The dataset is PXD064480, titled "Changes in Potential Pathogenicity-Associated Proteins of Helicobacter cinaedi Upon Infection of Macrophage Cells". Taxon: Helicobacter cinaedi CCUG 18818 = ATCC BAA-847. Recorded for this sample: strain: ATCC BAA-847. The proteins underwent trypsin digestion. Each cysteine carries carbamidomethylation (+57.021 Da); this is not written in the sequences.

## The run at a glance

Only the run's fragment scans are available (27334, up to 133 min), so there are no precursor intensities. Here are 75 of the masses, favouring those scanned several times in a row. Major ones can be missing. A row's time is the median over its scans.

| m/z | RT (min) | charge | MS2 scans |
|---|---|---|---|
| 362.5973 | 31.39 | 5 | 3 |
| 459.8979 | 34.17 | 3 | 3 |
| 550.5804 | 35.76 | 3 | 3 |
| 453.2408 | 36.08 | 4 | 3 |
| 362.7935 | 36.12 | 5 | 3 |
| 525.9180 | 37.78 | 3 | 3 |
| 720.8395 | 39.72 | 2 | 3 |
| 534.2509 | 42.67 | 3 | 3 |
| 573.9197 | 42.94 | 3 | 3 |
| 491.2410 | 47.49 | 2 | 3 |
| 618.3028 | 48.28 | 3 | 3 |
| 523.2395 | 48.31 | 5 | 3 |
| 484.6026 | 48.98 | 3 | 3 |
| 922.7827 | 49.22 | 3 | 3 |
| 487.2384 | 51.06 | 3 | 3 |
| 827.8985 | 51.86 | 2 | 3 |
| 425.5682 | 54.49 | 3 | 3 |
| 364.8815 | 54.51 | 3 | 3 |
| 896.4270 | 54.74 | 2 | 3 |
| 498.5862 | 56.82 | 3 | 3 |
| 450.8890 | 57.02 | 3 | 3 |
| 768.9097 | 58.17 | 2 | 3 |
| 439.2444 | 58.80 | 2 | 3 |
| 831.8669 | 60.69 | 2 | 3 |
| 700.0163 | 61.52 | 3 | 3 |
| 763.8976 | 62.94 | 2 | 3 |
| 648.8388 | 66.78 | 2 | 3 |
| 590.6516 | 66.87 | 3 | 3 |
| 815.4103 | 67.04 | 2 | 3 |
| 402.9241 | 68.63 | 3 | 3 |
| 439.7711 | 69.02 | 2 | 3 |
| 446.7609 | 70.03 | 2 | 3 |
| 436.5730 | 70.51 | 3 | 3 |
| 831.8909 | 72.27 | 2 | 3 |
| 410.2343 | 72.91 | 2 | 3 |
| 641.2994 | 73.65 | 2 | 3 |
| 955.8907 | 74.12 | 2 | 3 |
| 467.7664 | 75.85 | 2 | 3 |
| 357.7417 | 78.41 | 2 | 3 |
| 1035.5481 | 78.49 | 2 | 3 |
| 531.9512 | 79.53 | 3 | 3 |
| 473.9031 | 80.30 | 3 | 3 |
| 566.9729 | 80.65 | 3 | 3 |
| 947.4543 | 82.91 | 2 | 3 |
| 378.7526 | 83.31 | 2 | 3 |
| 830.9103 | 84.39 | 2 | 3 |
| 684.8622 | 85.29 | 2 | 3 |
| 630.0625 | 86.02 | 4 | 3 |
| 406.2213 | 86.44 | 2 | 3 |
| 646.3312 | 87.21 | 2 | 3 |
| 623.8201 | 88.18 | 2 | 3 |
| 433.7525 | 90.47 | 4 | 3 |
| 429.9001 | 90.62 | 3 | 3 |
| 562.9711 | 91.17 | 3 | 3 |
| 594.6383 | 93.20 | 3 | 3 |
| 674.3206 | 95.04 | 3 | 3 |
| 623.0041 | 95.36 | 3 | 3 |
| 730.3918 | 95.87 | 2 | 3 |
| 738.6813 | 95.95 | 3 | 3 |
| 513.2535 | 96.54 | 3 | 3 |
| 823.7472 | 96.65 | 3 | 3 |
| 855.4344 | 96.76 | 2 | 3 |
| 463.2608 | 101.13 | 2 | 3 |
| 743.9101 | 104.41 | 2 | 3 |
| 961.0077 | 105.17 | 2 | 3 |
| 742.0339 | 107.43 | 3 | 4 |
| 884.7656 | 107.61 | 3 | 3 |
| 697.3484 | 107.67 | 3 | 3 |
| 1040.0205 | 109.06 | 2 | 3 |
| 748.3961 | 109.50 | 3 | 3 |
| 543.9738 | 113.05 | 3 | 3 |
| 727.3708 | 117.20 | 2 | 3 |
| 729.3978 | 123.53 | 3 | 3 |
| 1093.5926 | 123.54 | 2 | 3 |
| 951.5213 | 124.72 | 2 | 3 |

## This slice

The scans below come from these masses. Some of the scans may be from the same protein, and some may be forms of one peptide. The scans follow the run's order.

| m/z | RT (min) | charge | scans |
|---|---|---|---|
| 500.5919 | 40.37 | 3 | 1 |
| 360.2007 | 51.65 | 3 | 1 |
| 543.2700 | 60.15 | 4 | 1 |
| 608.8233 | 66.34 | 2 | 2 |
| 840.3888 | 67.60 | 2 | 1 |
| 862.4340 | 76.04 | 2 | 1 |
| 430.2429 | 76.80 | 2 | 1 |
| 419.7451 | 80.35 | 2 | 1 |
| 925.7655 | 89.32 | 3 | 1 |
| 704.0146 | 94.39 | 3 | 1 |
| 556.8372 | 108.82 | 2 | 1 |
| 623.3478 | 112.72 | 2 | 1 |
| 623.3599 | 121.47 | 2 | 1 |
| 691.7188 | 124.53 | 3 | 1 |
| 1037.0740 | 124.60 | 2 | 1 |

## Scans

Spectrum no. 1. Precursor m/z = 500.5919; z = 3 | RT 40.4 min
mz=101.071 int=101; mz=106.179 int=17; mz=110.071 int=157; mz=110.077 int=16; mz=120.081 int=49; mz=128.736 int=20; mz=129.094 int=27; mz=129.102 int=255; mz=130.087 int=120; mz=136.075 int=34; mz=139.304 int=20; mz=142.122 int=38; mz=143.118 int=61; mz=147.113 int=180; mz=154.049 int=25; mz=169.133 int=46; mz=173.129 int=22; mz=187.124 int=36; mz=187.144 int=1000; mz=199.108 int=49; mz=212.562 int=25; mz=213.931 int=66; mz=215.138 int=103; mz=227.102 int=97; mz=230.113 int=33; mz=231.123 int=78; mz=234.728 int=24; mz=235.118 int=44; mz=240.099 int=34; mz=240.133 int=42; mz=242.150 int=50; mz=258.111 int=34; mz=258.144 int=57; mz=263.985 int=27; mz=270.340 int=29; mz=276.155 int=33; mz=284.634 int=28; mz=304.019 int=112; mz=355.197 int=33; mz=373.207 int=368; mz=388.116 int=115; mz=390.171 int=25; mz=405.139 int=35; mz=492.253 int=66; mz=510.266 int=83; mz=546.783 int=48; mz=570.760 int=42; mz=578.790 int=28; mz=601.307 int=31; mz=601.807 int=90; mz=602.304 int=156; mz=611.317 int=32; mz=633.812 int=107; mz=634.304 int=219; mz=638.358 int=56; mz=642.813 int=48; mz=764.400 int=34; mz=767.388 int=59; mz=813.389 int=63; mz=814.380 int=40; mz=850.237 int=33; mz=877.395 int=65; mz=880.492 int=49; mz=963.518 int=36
Peak assignments: no ion series assigned
Candidates, best first: no peptide assigned

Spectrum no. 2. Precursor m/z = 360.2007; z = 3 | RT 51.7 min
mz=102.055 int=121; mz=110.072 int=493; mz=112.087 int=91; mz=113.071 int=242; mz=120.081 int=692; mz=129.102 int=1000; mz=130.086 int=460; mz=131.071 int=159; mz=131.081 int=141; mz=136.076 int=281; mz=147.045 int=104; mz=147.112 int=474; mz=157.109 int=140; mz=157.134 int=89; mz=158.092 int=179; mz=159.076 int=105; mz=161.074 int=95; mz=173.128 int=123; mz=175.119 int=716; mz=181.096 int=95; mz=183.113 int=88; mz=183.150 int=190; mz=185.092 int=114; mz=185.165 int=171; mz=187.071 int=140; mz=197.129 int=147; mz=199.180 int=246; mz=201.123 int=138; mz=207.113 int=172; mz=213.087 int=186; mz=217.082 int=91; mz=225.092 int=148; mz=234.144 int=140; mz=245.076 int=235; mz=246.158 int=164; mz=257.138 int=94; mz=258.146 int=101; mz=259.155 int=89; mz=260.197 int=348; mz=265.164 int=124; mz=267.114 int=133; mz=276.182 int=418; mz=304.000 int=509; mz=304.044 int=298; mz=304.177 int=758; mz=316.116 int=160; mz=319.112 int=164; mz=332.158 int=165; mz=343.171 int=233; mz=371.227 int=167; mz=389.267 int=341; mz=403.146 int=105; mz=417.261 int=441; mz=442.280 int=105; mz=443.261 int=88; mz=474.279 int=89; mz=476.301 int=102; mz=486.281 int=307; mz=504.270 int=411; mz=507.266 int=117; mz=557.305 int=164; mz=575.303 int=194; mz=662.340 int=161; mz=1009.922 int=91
Peak assignments:
  147.112 y1
  260.197 y2
  504.270 y4
  575.303 y5
  662.340 y6
  304.177 b2
  417.261 b3
  129.102 y1-H2O
  130.086 y1-NH3
  371.227 y3-H2O
  486.281 b4-H2O
  276.182 a2
  389.267 a3
  316.116 int ADE
  403.146 int SADE
  102.055 immonium E
  112.087 immonium R-NH3
  120.081 immonium F
Candidates, best first:
* RFLSADEIK - very strong, 99%

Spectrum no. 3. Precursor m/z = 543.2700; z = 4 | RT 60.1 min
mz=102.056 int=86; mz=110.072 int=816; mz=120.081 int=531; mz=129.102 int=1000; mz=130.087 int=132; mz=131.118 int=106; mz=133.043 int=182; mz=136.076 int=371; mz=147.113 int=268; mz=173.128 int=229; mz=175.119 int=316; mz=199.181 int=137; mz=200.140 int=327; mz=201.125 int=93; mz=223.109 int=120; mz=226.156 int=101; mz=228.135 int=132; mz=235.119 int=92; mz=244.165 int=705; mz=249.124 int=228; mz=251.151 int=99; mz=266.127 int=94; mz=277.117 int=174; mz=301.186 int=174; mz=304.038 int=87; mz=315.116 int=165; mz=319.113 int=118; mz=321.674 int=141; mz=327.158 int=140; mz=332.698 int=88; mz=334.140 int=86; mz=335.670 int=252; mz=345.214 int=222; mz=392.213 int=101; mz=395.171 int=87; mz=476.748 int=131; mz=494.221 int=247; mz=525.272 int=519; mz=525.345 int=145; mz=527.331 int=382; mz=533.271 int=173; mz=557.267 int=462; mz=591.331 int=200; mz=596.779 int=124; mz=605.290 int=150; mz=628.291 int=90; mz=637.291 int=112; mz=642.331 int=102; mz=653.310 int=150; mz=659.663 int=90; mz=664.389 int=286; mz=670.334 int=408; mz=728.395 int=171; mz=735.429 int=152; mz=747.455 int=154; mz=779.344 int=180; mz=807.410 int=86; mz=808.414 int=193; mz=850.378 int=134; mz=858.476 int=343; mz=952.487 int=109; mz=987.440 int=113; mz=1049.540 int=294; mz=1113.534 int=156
Peak assignments: no ion series assigned
Candidates, best first: no reliable match

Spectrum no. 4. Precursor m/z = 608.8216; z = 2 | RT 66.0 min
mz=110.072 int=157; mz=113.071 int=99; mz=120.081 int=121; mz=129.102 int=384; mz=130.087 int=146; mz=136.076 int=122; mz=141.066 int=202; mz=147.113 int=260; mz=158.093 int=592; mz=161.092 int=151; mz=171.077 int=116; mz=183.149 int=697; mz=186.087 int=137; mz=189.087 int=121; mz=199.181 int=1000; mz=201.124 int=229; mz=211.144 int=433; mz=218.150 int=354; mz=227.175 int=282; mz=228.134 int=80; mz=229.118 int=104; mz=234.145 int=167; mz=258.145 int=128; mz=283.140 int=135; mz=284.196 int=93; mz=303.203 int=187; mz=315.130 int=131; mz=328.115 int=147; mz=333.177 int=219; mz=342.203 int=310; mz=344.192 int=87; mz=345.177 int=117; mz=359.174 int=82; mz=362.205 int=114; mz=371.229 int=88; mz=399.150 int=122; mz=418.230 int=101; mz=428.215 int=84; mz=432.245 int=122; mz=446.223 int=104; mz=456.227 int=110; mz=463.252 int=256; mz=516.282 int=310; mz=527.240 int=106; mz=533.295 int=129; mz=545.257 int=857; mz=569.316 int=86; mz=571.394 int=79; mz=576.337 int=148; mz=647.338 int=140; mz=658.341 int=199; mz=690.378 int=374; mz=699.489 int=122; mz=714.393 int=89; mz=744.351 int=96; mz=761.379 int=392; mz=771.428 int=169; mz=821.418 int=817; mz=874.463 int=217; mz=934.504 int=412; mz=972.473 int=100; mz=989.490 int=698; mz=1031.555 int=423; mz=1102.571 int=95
Peak assignments:
  147.113 y1
  234.145 y2
  362.205 y3
  463.252 y4
  576.337 y5
  690.378 y6
  821.418 y7
  934.504 y8
  1031.555 y9
  516.282 y9++
  186.087 b2
  283.140 b3
  129.102 y1-H2O
  130.087 y1-NH3
  344.192 y3-H2O
  345.177 y3-NH3
  446.223 y4-NH3
  158.093 a2
  359.174 int LMN
  456.227 int PLMN
  569.316 int PLMNL
Candidates, best first:
* NAPLMNLTQSK - very strong, 99%
Looks chimeric with: LLDINNTEGVK (2+), giving b2 227.175, y3 303.203, b3 342.203, y4 432.245, y5 533.295, y6 647.338, y7 761.379, y8 874.463, y9 989.490, y10 1102.571

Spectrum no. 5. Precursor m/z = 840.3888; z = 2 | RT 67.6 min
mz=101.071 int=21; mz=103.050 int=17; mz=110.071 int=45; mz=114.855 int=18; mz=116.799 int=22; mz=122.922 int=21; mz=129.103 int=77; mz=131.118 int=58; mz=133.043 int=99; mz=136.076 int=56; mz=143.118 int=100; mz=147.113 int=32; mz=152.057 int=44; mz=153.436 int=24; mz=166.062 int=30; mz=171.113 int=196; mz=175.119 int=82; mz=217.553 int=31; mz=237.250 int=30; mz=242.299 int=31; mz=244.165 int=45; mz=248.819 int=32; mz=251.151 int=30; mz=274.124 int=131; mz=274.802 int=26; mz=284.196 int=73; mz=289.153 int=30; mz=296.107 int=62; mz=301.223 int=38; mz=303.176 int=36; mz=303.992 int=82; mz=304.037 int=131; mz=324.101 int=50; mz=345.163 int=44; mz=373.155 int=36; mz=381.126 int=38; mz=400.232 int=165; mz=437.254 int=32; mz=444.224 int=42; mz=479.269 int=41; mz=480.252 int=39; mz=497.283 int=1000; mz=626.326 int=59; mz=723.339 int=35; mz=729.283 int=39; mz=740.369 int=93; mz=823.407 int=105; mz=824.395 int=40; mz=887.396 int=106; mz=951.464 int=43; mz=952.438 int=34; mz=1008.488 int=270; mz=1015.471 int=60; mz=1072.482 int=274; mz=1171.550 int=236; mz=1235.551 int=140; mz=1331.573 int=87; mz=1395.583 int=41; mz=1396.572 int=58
Peak assignments: no ion series assigned
Candidates, best first: unassigned

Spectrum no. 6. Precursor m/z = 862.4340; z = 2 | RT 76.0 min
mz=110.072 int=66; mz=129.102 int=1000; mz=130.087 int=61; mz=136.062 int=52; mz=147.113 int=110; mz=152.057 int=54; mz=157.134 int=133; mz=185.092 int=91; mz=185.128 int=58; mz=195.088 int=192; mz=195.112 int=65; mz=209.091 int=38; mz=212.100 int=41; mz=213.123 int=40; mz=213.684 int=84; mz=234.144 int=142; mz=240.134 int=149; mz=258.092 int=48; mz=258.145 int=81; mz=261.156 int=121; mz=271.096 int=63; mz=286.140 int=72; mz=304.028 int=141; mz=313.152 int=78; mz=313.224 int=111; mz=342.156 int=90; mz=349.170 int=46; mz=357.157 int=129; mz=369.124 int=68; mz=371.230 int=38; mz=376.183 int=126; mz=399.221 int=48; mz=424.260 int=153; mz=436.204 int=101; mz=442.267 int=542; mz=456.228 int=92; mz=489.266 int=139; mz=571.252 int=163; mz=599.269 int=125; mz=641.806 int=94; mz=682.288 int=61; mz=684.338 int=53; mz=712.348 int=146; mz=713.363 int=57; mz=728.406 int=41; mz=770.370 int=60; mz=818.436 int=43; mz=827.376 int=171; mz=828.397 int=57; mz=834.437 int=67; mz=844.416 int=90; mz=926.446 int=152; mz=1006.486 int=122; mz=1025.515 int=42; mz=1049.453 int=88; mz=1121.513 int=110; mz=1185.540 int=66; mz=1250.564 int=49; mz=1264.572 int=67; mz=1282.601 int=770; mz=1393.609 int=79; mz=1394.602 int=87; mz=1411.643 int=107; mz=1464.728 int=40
Peak assignments:
  147.113 y1
  234.144 y2
  349.170 y3
  436.204 y4
  599.269 y5
  712.348 y6
  827.376 y7
  926.446 y8
  1025.515 y9
  1185.540 y10
  1282.601 y11
  641.806 y11++
  1411.643 y12
  770.370 y13++
  185.128 b2
  313.224 b3
  442.267 b4
  129.102 y1-H2O
  130.087 y1-NH3
  1394.602 y12-NH3
  424.260 b4-H2O
  157.134 a2
  240.134 int KE-H2O
  258.092 int PC
  258.145 int KE
  357.157 int PCV
  371.230 int LKE
  456.228 int PCVV
  571.252 int PCVVD
  684.338 int PCVVDL
Candidates, best first:
* ALKEPCVVDLYSDSK - very strong, 99%

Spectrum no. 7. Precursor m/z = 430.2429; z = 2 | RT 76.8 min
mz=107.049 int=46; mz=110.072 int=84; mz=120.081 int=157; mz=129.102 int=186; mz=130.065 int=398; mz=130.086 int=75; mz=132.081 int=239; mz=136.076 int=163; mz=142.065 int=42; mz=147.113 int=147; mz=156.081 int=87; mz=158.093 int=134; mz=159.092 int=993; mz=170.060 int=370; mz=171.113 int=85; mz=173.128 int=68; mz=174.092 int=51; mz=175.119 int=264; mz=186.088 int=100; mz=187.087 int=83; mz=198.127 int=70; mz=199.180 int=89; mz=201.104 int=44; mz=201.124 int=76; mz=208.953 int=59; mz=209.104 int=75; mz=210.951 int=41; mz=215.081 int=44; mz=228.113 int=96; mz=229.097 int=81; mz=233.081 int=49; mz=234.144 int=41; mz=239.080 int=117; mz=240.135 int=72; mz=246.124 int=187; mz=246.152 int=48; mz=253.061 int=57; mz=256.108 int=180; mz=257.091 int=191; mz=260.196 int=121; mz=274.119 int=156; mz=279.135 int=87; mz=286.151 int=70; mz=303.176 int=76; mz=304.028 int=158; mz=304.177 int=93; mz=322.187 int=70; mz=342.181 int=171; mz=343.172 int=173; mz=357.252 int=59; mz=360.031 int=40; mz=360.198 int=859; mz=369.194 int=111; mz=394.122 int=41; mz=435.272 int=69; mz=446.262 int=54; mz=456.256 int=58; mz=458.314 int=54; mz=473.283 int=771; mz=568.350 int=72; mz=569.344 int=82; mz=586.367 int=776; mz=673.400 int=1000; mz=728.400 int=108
Peak assignments:
  175.119 y1
  303.176 y3
  360.198 y4
  473.283 y5
  586.367 y6
  673.400 y7
  274.119 b2
  158.093 y1-NH3
  286.151 y3-NH3
  343.172 y4-NH3
  456.256 y5-NH3
  569.344 y6-NH3
  256.108 b2-H2O
  369.194 b3-H2O
  246.124 a2
  171.113 int IG
  173.128 int SL-CO
  186.088 int GGA
  201.124 int SL
  159.092 immonium W
Candidates, best first:
* WSLIGGAR - very strong, 99%

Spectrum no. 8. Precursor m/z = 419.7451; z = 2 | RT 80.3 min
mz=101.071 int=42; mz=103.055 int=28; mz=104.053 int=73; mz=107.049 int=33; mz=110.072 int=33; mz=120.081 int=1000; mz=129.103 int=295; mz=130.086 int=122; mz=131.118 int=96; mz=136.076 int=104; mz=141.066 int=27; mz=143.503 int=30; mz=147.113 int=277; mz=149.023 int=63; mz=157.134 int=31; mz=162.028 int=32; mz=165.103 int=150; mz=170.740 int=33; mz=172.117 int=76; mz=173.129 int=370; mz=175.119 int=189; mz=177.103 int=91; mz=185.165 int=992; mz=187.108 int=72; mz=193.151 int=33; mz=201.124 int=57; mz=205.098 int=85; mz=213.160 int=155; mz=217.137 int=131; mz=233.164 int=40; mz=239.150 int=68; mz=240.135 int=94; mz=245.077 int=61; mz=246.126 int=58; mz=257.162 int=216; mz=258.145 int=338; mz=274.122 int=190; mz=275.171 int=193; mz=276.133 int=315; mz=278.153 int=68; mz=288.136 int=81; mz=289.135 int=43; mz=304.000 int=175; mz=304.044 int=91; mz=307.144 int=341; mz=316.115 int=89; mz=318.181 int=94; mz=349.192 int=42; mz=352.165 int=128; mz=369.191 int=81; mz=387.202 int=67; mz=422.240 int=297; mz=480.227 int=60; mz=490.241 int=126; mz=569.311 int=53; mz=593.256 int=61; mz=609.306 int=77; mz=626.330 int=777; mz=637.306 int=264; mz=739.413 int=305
Peak assignments:
  147.113 y1
  275.171 y2
  422.240 y3
  569.311 y4
  626.330 y5
  739.413 y6
  213.160 b2
  129.103 y1-H2O
  130.086 y1-NH3
  257.162 y2-H2O
  258.145 y2-NH3
  609.306 y5-NH3
  185.165 a2
  177.103 int GF-CO
  205.098 int GF
  276.133 int FQ
  318.181 int LGF
  352.165 int GFF
  480.227 int GFFQ
  101.071 immonium Q
  120.081 immonium F
Candidates, best first:
* VLGFFQK - very strong, 99%

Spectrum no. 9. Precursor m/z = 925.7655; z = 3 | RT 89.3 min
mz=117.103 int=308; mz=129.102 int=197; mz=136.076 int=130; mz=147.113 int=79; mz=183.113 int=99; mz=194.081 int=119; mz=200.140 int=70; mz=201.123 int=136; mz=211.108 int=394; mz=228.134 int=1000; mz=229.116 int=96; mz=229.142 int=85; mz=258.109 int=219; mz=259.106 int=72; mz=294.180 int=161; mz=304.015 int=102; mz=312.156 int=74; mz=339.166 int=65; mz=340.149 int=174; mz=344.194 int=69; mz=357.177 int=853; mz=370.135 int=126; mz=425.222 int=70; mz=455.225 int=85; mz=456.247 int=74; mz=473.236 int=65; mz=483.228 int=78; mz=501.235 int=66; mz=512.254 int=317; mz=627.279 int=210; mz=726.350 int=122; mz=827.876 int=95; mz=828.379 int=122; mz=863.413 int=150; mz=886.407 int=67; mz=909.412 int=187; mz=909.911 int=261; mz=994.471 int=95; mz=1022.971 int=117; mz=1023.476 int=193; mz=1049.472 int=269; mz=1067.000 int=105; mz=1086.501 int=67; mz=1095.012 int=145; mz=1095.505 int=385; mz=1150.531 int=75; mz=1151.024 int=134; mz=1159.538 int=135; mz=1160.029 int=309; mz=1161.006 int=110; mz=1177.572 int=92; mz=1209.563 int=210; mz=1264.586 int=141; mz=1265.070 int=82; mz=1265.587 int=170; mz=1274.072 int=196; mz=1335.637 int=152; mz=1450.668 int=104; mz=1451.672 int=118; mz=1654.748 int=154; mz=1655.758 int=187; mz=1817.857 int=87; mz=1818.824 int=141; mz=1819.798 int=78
Peak assignments: no ion series assigned
Candidates, best first: unassigned

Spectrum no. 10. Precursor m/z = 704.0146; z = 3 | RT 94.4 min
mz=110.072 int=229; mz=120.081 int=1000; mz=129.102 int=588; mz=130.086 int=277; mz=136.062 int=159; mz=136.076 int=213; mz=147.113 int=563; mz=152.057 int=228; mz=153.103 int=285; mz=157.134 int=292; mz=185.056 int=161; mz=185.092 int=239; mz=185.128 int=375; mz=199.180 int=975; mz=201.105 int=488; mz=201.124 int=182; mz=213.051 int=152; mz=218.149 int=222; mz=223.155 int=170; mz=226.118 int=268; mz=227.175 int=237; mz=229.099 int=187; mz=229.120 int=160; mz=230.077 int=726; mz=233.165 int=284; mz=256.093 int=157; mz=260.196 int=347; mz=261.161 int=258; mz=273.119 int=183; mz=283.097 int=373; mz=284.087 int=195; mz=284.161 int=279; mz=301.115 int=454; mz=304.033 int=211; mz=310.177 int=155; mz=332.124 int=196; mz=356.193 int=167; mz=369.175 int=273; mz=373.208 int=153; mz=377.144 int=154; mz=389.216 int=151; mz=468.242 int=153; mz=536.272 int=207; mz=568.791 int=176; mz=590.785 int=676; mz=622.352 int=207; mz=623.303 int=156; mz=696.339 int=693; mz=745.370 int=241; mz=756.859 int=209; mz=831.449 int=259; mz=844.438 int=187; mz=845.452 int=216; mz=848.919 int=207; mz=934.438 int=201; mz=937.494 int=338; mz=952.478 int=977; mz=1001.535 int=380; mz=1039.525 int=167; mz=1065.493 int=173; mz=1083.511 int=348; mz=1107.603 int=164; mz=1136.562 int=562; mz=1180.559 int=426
Peak assignments: no ion series assigned
Candidates, best first: unassigned

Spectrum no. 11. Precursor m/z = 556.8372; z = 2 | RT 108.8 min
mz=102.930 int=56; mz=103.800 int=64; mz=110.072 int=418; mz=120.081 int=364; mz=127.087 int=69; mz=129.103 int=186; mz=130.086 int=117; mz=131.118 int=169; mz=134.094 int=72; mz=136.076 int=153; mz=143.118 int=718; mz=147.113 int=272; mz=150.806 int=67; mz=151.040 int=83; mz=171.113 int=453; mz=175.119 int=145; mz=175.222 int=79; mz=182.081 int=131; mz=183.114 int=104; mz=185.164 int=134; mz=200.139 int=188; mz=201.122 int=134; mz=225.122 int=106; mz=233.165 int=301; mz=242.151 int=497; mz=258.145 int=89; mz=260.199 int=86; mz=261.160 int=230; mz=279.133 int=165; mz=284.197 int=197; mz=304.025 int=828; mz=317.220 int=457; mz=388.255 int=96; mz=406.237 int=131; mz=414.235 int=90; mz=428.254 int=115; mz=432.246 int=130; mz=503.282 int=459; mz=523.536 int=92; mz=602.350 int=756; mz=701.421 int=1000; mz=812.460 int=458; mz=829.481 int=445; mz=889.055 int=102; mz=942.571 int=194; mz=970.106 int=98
Peak assignments:
  147.113 y1
  260.199 y2
  317.220 y3
  432.246 y4
  503.282 y5
  602.350 y6
  701.421 y7
  829.481 y8
  942.571 y9
  171.113 b2
  284.197 b3
  129.103 y1-H2O
  130.086 y1-NH3
  414.235 y4-H2O
  812.460 y8-NH3
  406.237 y8-H2O++
  143.118 a2
  242.151 int LQ
Candidates, best first:
* GLLQVVADGIK - very strong, 99%

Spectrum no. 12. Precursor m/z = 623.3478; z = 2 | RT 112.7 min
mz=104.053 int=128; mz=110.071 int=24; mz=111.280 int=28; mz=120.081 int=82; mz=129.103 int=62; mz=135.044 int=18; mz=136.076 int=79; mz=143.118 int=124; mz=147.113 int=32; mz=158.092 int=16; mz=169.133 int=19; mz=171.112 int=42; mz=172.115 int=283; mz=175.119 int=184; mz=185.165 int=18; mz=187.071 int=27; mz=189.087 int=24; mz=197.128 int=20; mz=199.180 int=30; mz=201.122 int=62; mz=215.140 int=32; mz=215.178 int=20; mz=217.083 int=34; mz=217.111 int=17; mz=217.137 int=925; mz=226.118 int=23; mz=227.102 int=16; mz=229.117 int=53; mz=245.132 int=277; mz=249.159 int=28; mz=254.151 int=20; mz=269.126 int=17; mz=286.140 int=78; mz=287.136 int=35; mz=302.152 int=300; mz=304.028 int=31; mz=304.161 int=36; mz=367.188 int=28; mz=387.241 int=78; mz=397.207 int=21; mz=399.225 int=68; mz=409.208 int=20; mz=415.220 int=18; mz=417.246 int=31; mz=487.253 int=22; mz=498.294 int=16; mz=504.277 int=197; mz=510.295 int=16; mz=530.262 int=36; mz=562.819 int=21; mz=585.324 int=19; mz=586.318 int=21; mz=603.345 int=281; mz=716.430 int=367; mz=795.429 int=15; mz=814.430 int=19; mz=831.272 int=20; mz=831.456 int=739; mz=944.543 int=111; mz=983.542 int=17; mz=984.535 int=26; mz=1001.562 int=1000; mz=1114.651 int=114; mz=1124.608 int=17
Peak assignments:
  175.119 y1
  304.161 y2
  417.246 y3
  504.277 y4
  603.345 y5
  716.430 y6
  831.456 y7
  944.543 y8
  1001.562 y9
  1114.651 y10
  245.132 b2
  302.152 b3
  530.262 b5
  158.092 y1-NH3
  287.136 y2-NH3
  487.253 y4-NH3
  586.318 y5-NH3
  814.430 y7-NH3
  983.542 y9-H2O
  984.535 y9-NH3
  217.137 a2
  143.118 int LG-CO
  171.112 int LG
  201.122 int SI
  229.117 int ID
  286.140 int GID
  399.225 int LGID
  415.220 int DIVS
  104.053 immonium M
Candidates, best first:
* MLGIDIVSIER - very strong, 99%

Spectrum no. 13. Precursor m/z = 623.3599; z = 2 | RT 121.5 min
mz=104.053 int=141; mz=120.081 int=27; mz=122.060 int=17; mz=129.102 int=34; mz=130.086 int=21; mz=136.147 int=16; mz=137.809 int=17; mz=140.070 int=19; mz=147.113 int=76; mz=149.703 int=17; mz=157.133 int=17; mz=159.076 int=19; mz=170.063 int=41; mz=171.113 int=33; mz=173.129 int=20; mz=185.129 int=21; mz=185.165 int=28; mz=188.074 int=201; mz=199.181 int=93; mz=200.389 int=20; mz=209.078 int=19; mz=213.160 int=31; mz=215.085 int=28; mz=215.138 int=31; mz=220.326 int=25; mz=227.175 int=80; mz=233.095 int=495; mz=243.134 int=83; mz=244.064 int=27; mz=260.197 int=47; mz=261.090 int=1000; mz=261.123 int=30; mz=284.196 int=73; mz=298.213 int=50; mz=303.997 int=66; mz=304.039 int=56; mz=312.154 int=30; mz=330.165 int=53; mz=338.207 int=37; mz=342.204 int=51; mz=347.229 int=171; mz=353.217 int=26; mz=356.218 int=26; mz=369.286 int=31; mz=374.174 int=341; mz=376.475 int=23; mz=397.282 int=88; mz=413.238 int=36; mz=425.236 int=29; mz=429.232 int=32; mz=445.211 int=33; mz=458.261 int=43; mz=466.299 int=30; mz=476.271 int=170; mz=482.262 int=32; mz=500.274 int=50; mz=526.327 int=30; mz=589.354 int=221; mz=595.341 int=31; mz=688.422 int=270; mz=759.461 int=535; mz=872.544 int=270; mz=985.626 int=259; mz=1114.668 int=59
Peak assignments:
  147.113 y1
  260.197 y2
  347.229 y3
  476.271 y4
  589.354 y5
  688.422 y6
  759.461 y7
  872.544 y8
  985.626 y9
  1114.668 y10
  261.090 b2
  374.174 b3
  129.102 y1-H2O
  130.086 y1-NH3
  458.261 y4-H2O
  233.095 a2
  157.133 int LA-CO
  171.113 int AV
  185.129 int LA
  185.165 int VI-CO
  199.181 int LL-CO
  213.160 int VI
  215.138 int EL-CO
  227.175 int LL
  243.134 int EL
  284.196 int LAV
  298.213 int LLA
  312.154 int IES-H2O
  330.165 int IES
  338.207 int ELL-H2O
  342.204 int VIE
  356.218 int ELL
  397.282 int LLAV
  413.238 int AVIE
  429.232 int VIES
  104.053 immonium M
Candidates, best first:
* MELLAVIESLK - very strong, 99%

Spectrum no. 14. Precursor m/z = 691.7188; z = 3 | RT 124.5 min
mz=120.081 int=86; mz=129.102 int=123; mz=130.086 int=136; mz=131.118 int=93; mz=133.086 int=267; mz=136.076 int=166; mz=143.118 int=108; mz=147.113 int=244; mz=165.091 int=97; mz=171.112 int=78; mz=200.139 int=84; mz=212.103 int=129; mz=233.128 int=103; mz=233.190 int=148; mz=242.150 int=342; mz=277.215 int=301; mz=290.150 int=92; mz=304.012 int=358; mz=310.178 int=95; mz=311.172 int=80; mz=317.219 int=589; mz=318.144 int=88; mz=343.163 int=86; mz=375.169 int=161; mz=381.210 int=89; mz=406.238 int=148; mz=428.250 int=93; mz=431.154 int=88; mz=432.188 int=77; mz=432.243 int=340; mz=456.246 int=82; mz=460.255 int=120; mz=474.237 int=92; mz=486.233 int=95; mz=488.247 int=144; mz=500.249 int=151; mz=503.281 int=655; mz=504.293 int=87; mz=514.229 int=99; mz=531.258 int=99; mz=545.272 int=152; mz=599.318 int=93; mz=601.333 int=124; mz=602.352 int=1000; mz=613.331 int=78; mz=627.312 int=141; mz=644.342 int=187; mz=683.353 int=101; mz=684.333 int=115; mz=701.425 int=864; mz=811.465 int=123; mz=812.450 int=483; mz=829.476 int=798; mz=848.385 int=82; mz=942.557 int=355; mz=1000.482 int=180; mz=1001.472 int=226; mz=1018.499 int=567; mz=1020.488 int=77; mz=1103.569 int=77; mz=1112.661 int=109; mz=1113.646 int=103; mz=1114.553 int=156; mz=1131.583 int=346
Against scan 11, the neutral mass is about 960.47 Da heavier. The peaks in common include scan 11's y1, y3, y4, y5, y6, y7, y8 and y9. Moved by the same mass: that scan's b2 to 1131.583 (b11 here).
Peak assignments:
  147.113 y1
  317.219 y3
  432.243 y4
  503.281 y5
  602.352 y6
  701.425 y7
  829.476 y8
  942.557 y9
  1112.661 y11
  171.112 b2
  545.272 b5
  644.342 b6
  1018.499 b10
  1131.583 b11
  129.102 y1-H2O
  130.086 y1-NH3
  811.465 y8-H2O
  812.450 y8-NH3
  406.238 y8-H2O++
  627.312 b6-NH3
  683.353 b7-H2O
  684.333 b7-NH3
  1000.482 b10-H2O
  1001.472 b10-NH3
  1114.553 b11-NH3
  143.118 a2
  212.103 int PN
  242.150 int LQ
  318.144 int GPY
  343.163 int VADG
  375.169 int PNY
  432.188 int GPNY
  474.237 int PNYV
  531.258 int PNYVG
  136.076 immonium Y
Candidates, best first:
* IGPNYVGPYGLLQVVADGIK - very strong, 99%

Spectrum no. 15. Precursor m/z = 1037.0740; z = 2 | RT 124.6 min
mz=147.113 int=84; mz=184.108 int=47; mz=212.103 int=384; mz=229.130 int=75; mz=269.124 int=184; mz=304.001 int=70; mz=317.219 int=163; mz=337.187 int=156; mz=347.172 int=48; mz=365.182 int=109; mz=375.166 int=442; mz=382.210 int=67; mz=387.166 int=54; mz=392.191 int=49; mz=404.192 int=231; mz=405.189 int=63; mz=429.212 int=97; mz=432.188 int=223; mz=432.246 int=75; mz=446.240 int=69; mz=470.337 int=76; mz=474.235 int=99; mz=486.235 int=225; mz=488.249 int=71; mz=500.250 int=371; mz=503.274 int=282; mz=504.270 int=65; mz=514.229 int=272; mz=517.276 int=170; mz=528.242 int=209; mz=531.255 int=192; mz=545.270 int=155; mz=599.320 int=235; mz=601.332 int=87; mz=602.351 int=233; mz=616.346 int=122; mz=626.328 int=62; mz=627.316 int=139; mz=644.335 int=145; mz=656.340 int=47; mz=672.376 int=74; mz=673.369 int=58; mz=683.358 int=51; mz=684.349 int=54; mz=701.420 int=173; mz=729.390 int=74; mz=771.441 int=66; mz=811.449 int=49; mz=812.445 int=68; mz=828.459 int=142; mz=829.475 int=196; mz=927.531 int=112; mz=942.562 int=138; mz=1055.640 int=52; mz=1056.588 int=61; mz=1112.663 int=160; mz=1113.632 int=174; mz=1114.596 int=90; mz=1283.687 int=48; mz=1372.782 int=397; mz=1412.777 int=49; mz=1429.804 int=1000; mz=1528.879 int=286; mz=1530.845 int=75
The same neutral mass as scan 14, in a different charge state and at about the same time. Recurring here: scan 14's y3, y4, y5, y6, y7, y8, y9 and y11.
Peak assignments:
  147.113 y1
  317.219 y3
  432.246 y4
  503.274 y5
  602.351 y6
  701.420 y7
  829.475 y8
  942.562 y9
  1055.640 y10
  1112.663 y11
  1372.782 y13
  1429.804 y14
  1528.879 y15
  382.210 b4
  545.270 b5
  644.335 b6
  812.445 y8-NH3
  1412.777 y14-NH3
  365.182 b4-NH3
  528.242 b5-NH3
  626.328 b6-H2O
  627.316 b6-NH3
  683.358 b7-H2O
  517.276 a5
  616.346 a6
  184.108 int PN-CO
  212.103 int PN
  269.124 int GPN
  375.166 int PNY
  432.188 int GPNY
  474.235 int PNYV
  531.255 int PNYVG
  672.376 int PYGLLQ
Candidates, best first:
* IGPNYVGPYGLLQVVADGIK - very strong, 99%

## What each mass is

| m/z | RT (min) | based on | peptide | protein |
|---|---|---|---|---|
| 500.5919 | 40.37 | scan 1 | not assigned | - |
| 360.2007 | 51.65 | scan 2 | RFLSADEIK | acpS |
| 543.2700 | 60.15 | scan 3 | not assigned | - |
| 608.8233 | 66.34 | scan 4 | NAPLMNLTQSK | acpS |
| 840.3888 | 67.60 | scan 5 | not assigned | - |
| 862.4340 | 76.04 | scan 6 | ALKEPCVVDLYSDSK | rnhA |
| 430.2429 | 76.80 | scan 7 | WSLIGGAR | nuoH |
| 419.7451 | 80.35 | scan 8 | VLGFFQK | nuoH |
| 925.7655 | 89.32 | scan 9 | not assigned | - |
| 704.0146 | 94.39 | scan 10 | not assigned | - |
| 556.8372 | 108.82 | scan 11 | GLLQVVADGIK | nuoH |
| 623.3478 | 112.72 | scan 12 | MLGIDIVSIER | acpS |
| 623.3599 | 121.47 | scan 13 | MELLAVIESLK | rnhA |
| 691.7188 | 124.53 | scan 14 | IGPNYVGPYGLLQVVADGIK | nuoH |
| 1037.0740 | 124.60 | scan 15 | IGPNYVGPYGLLQVVADGIK | nuoH |

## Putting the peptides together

- Scans 2, 4 and 12: 3 peptides of Holo-[acyl-carrier-protein] synthase (acpS, A0AAI8MLG7). These scans cover residues 1-11, 26-34 and 84-94 of its 126 residues.
- Scans 6 and 13: 2 peptides of Ribonuclease H (rnhA, A0AAI8MKV3). These scans cover residues 46-71 of its 147 residues.
- Scans 7, 8, 11, 14 and 15: 4 peptides of NADH-quinone oxidoreductase subunit H (nuoH, A0AAI8MLI9). These scans cover residues 36-42, 44-63 and 147-154 of its 332 residues.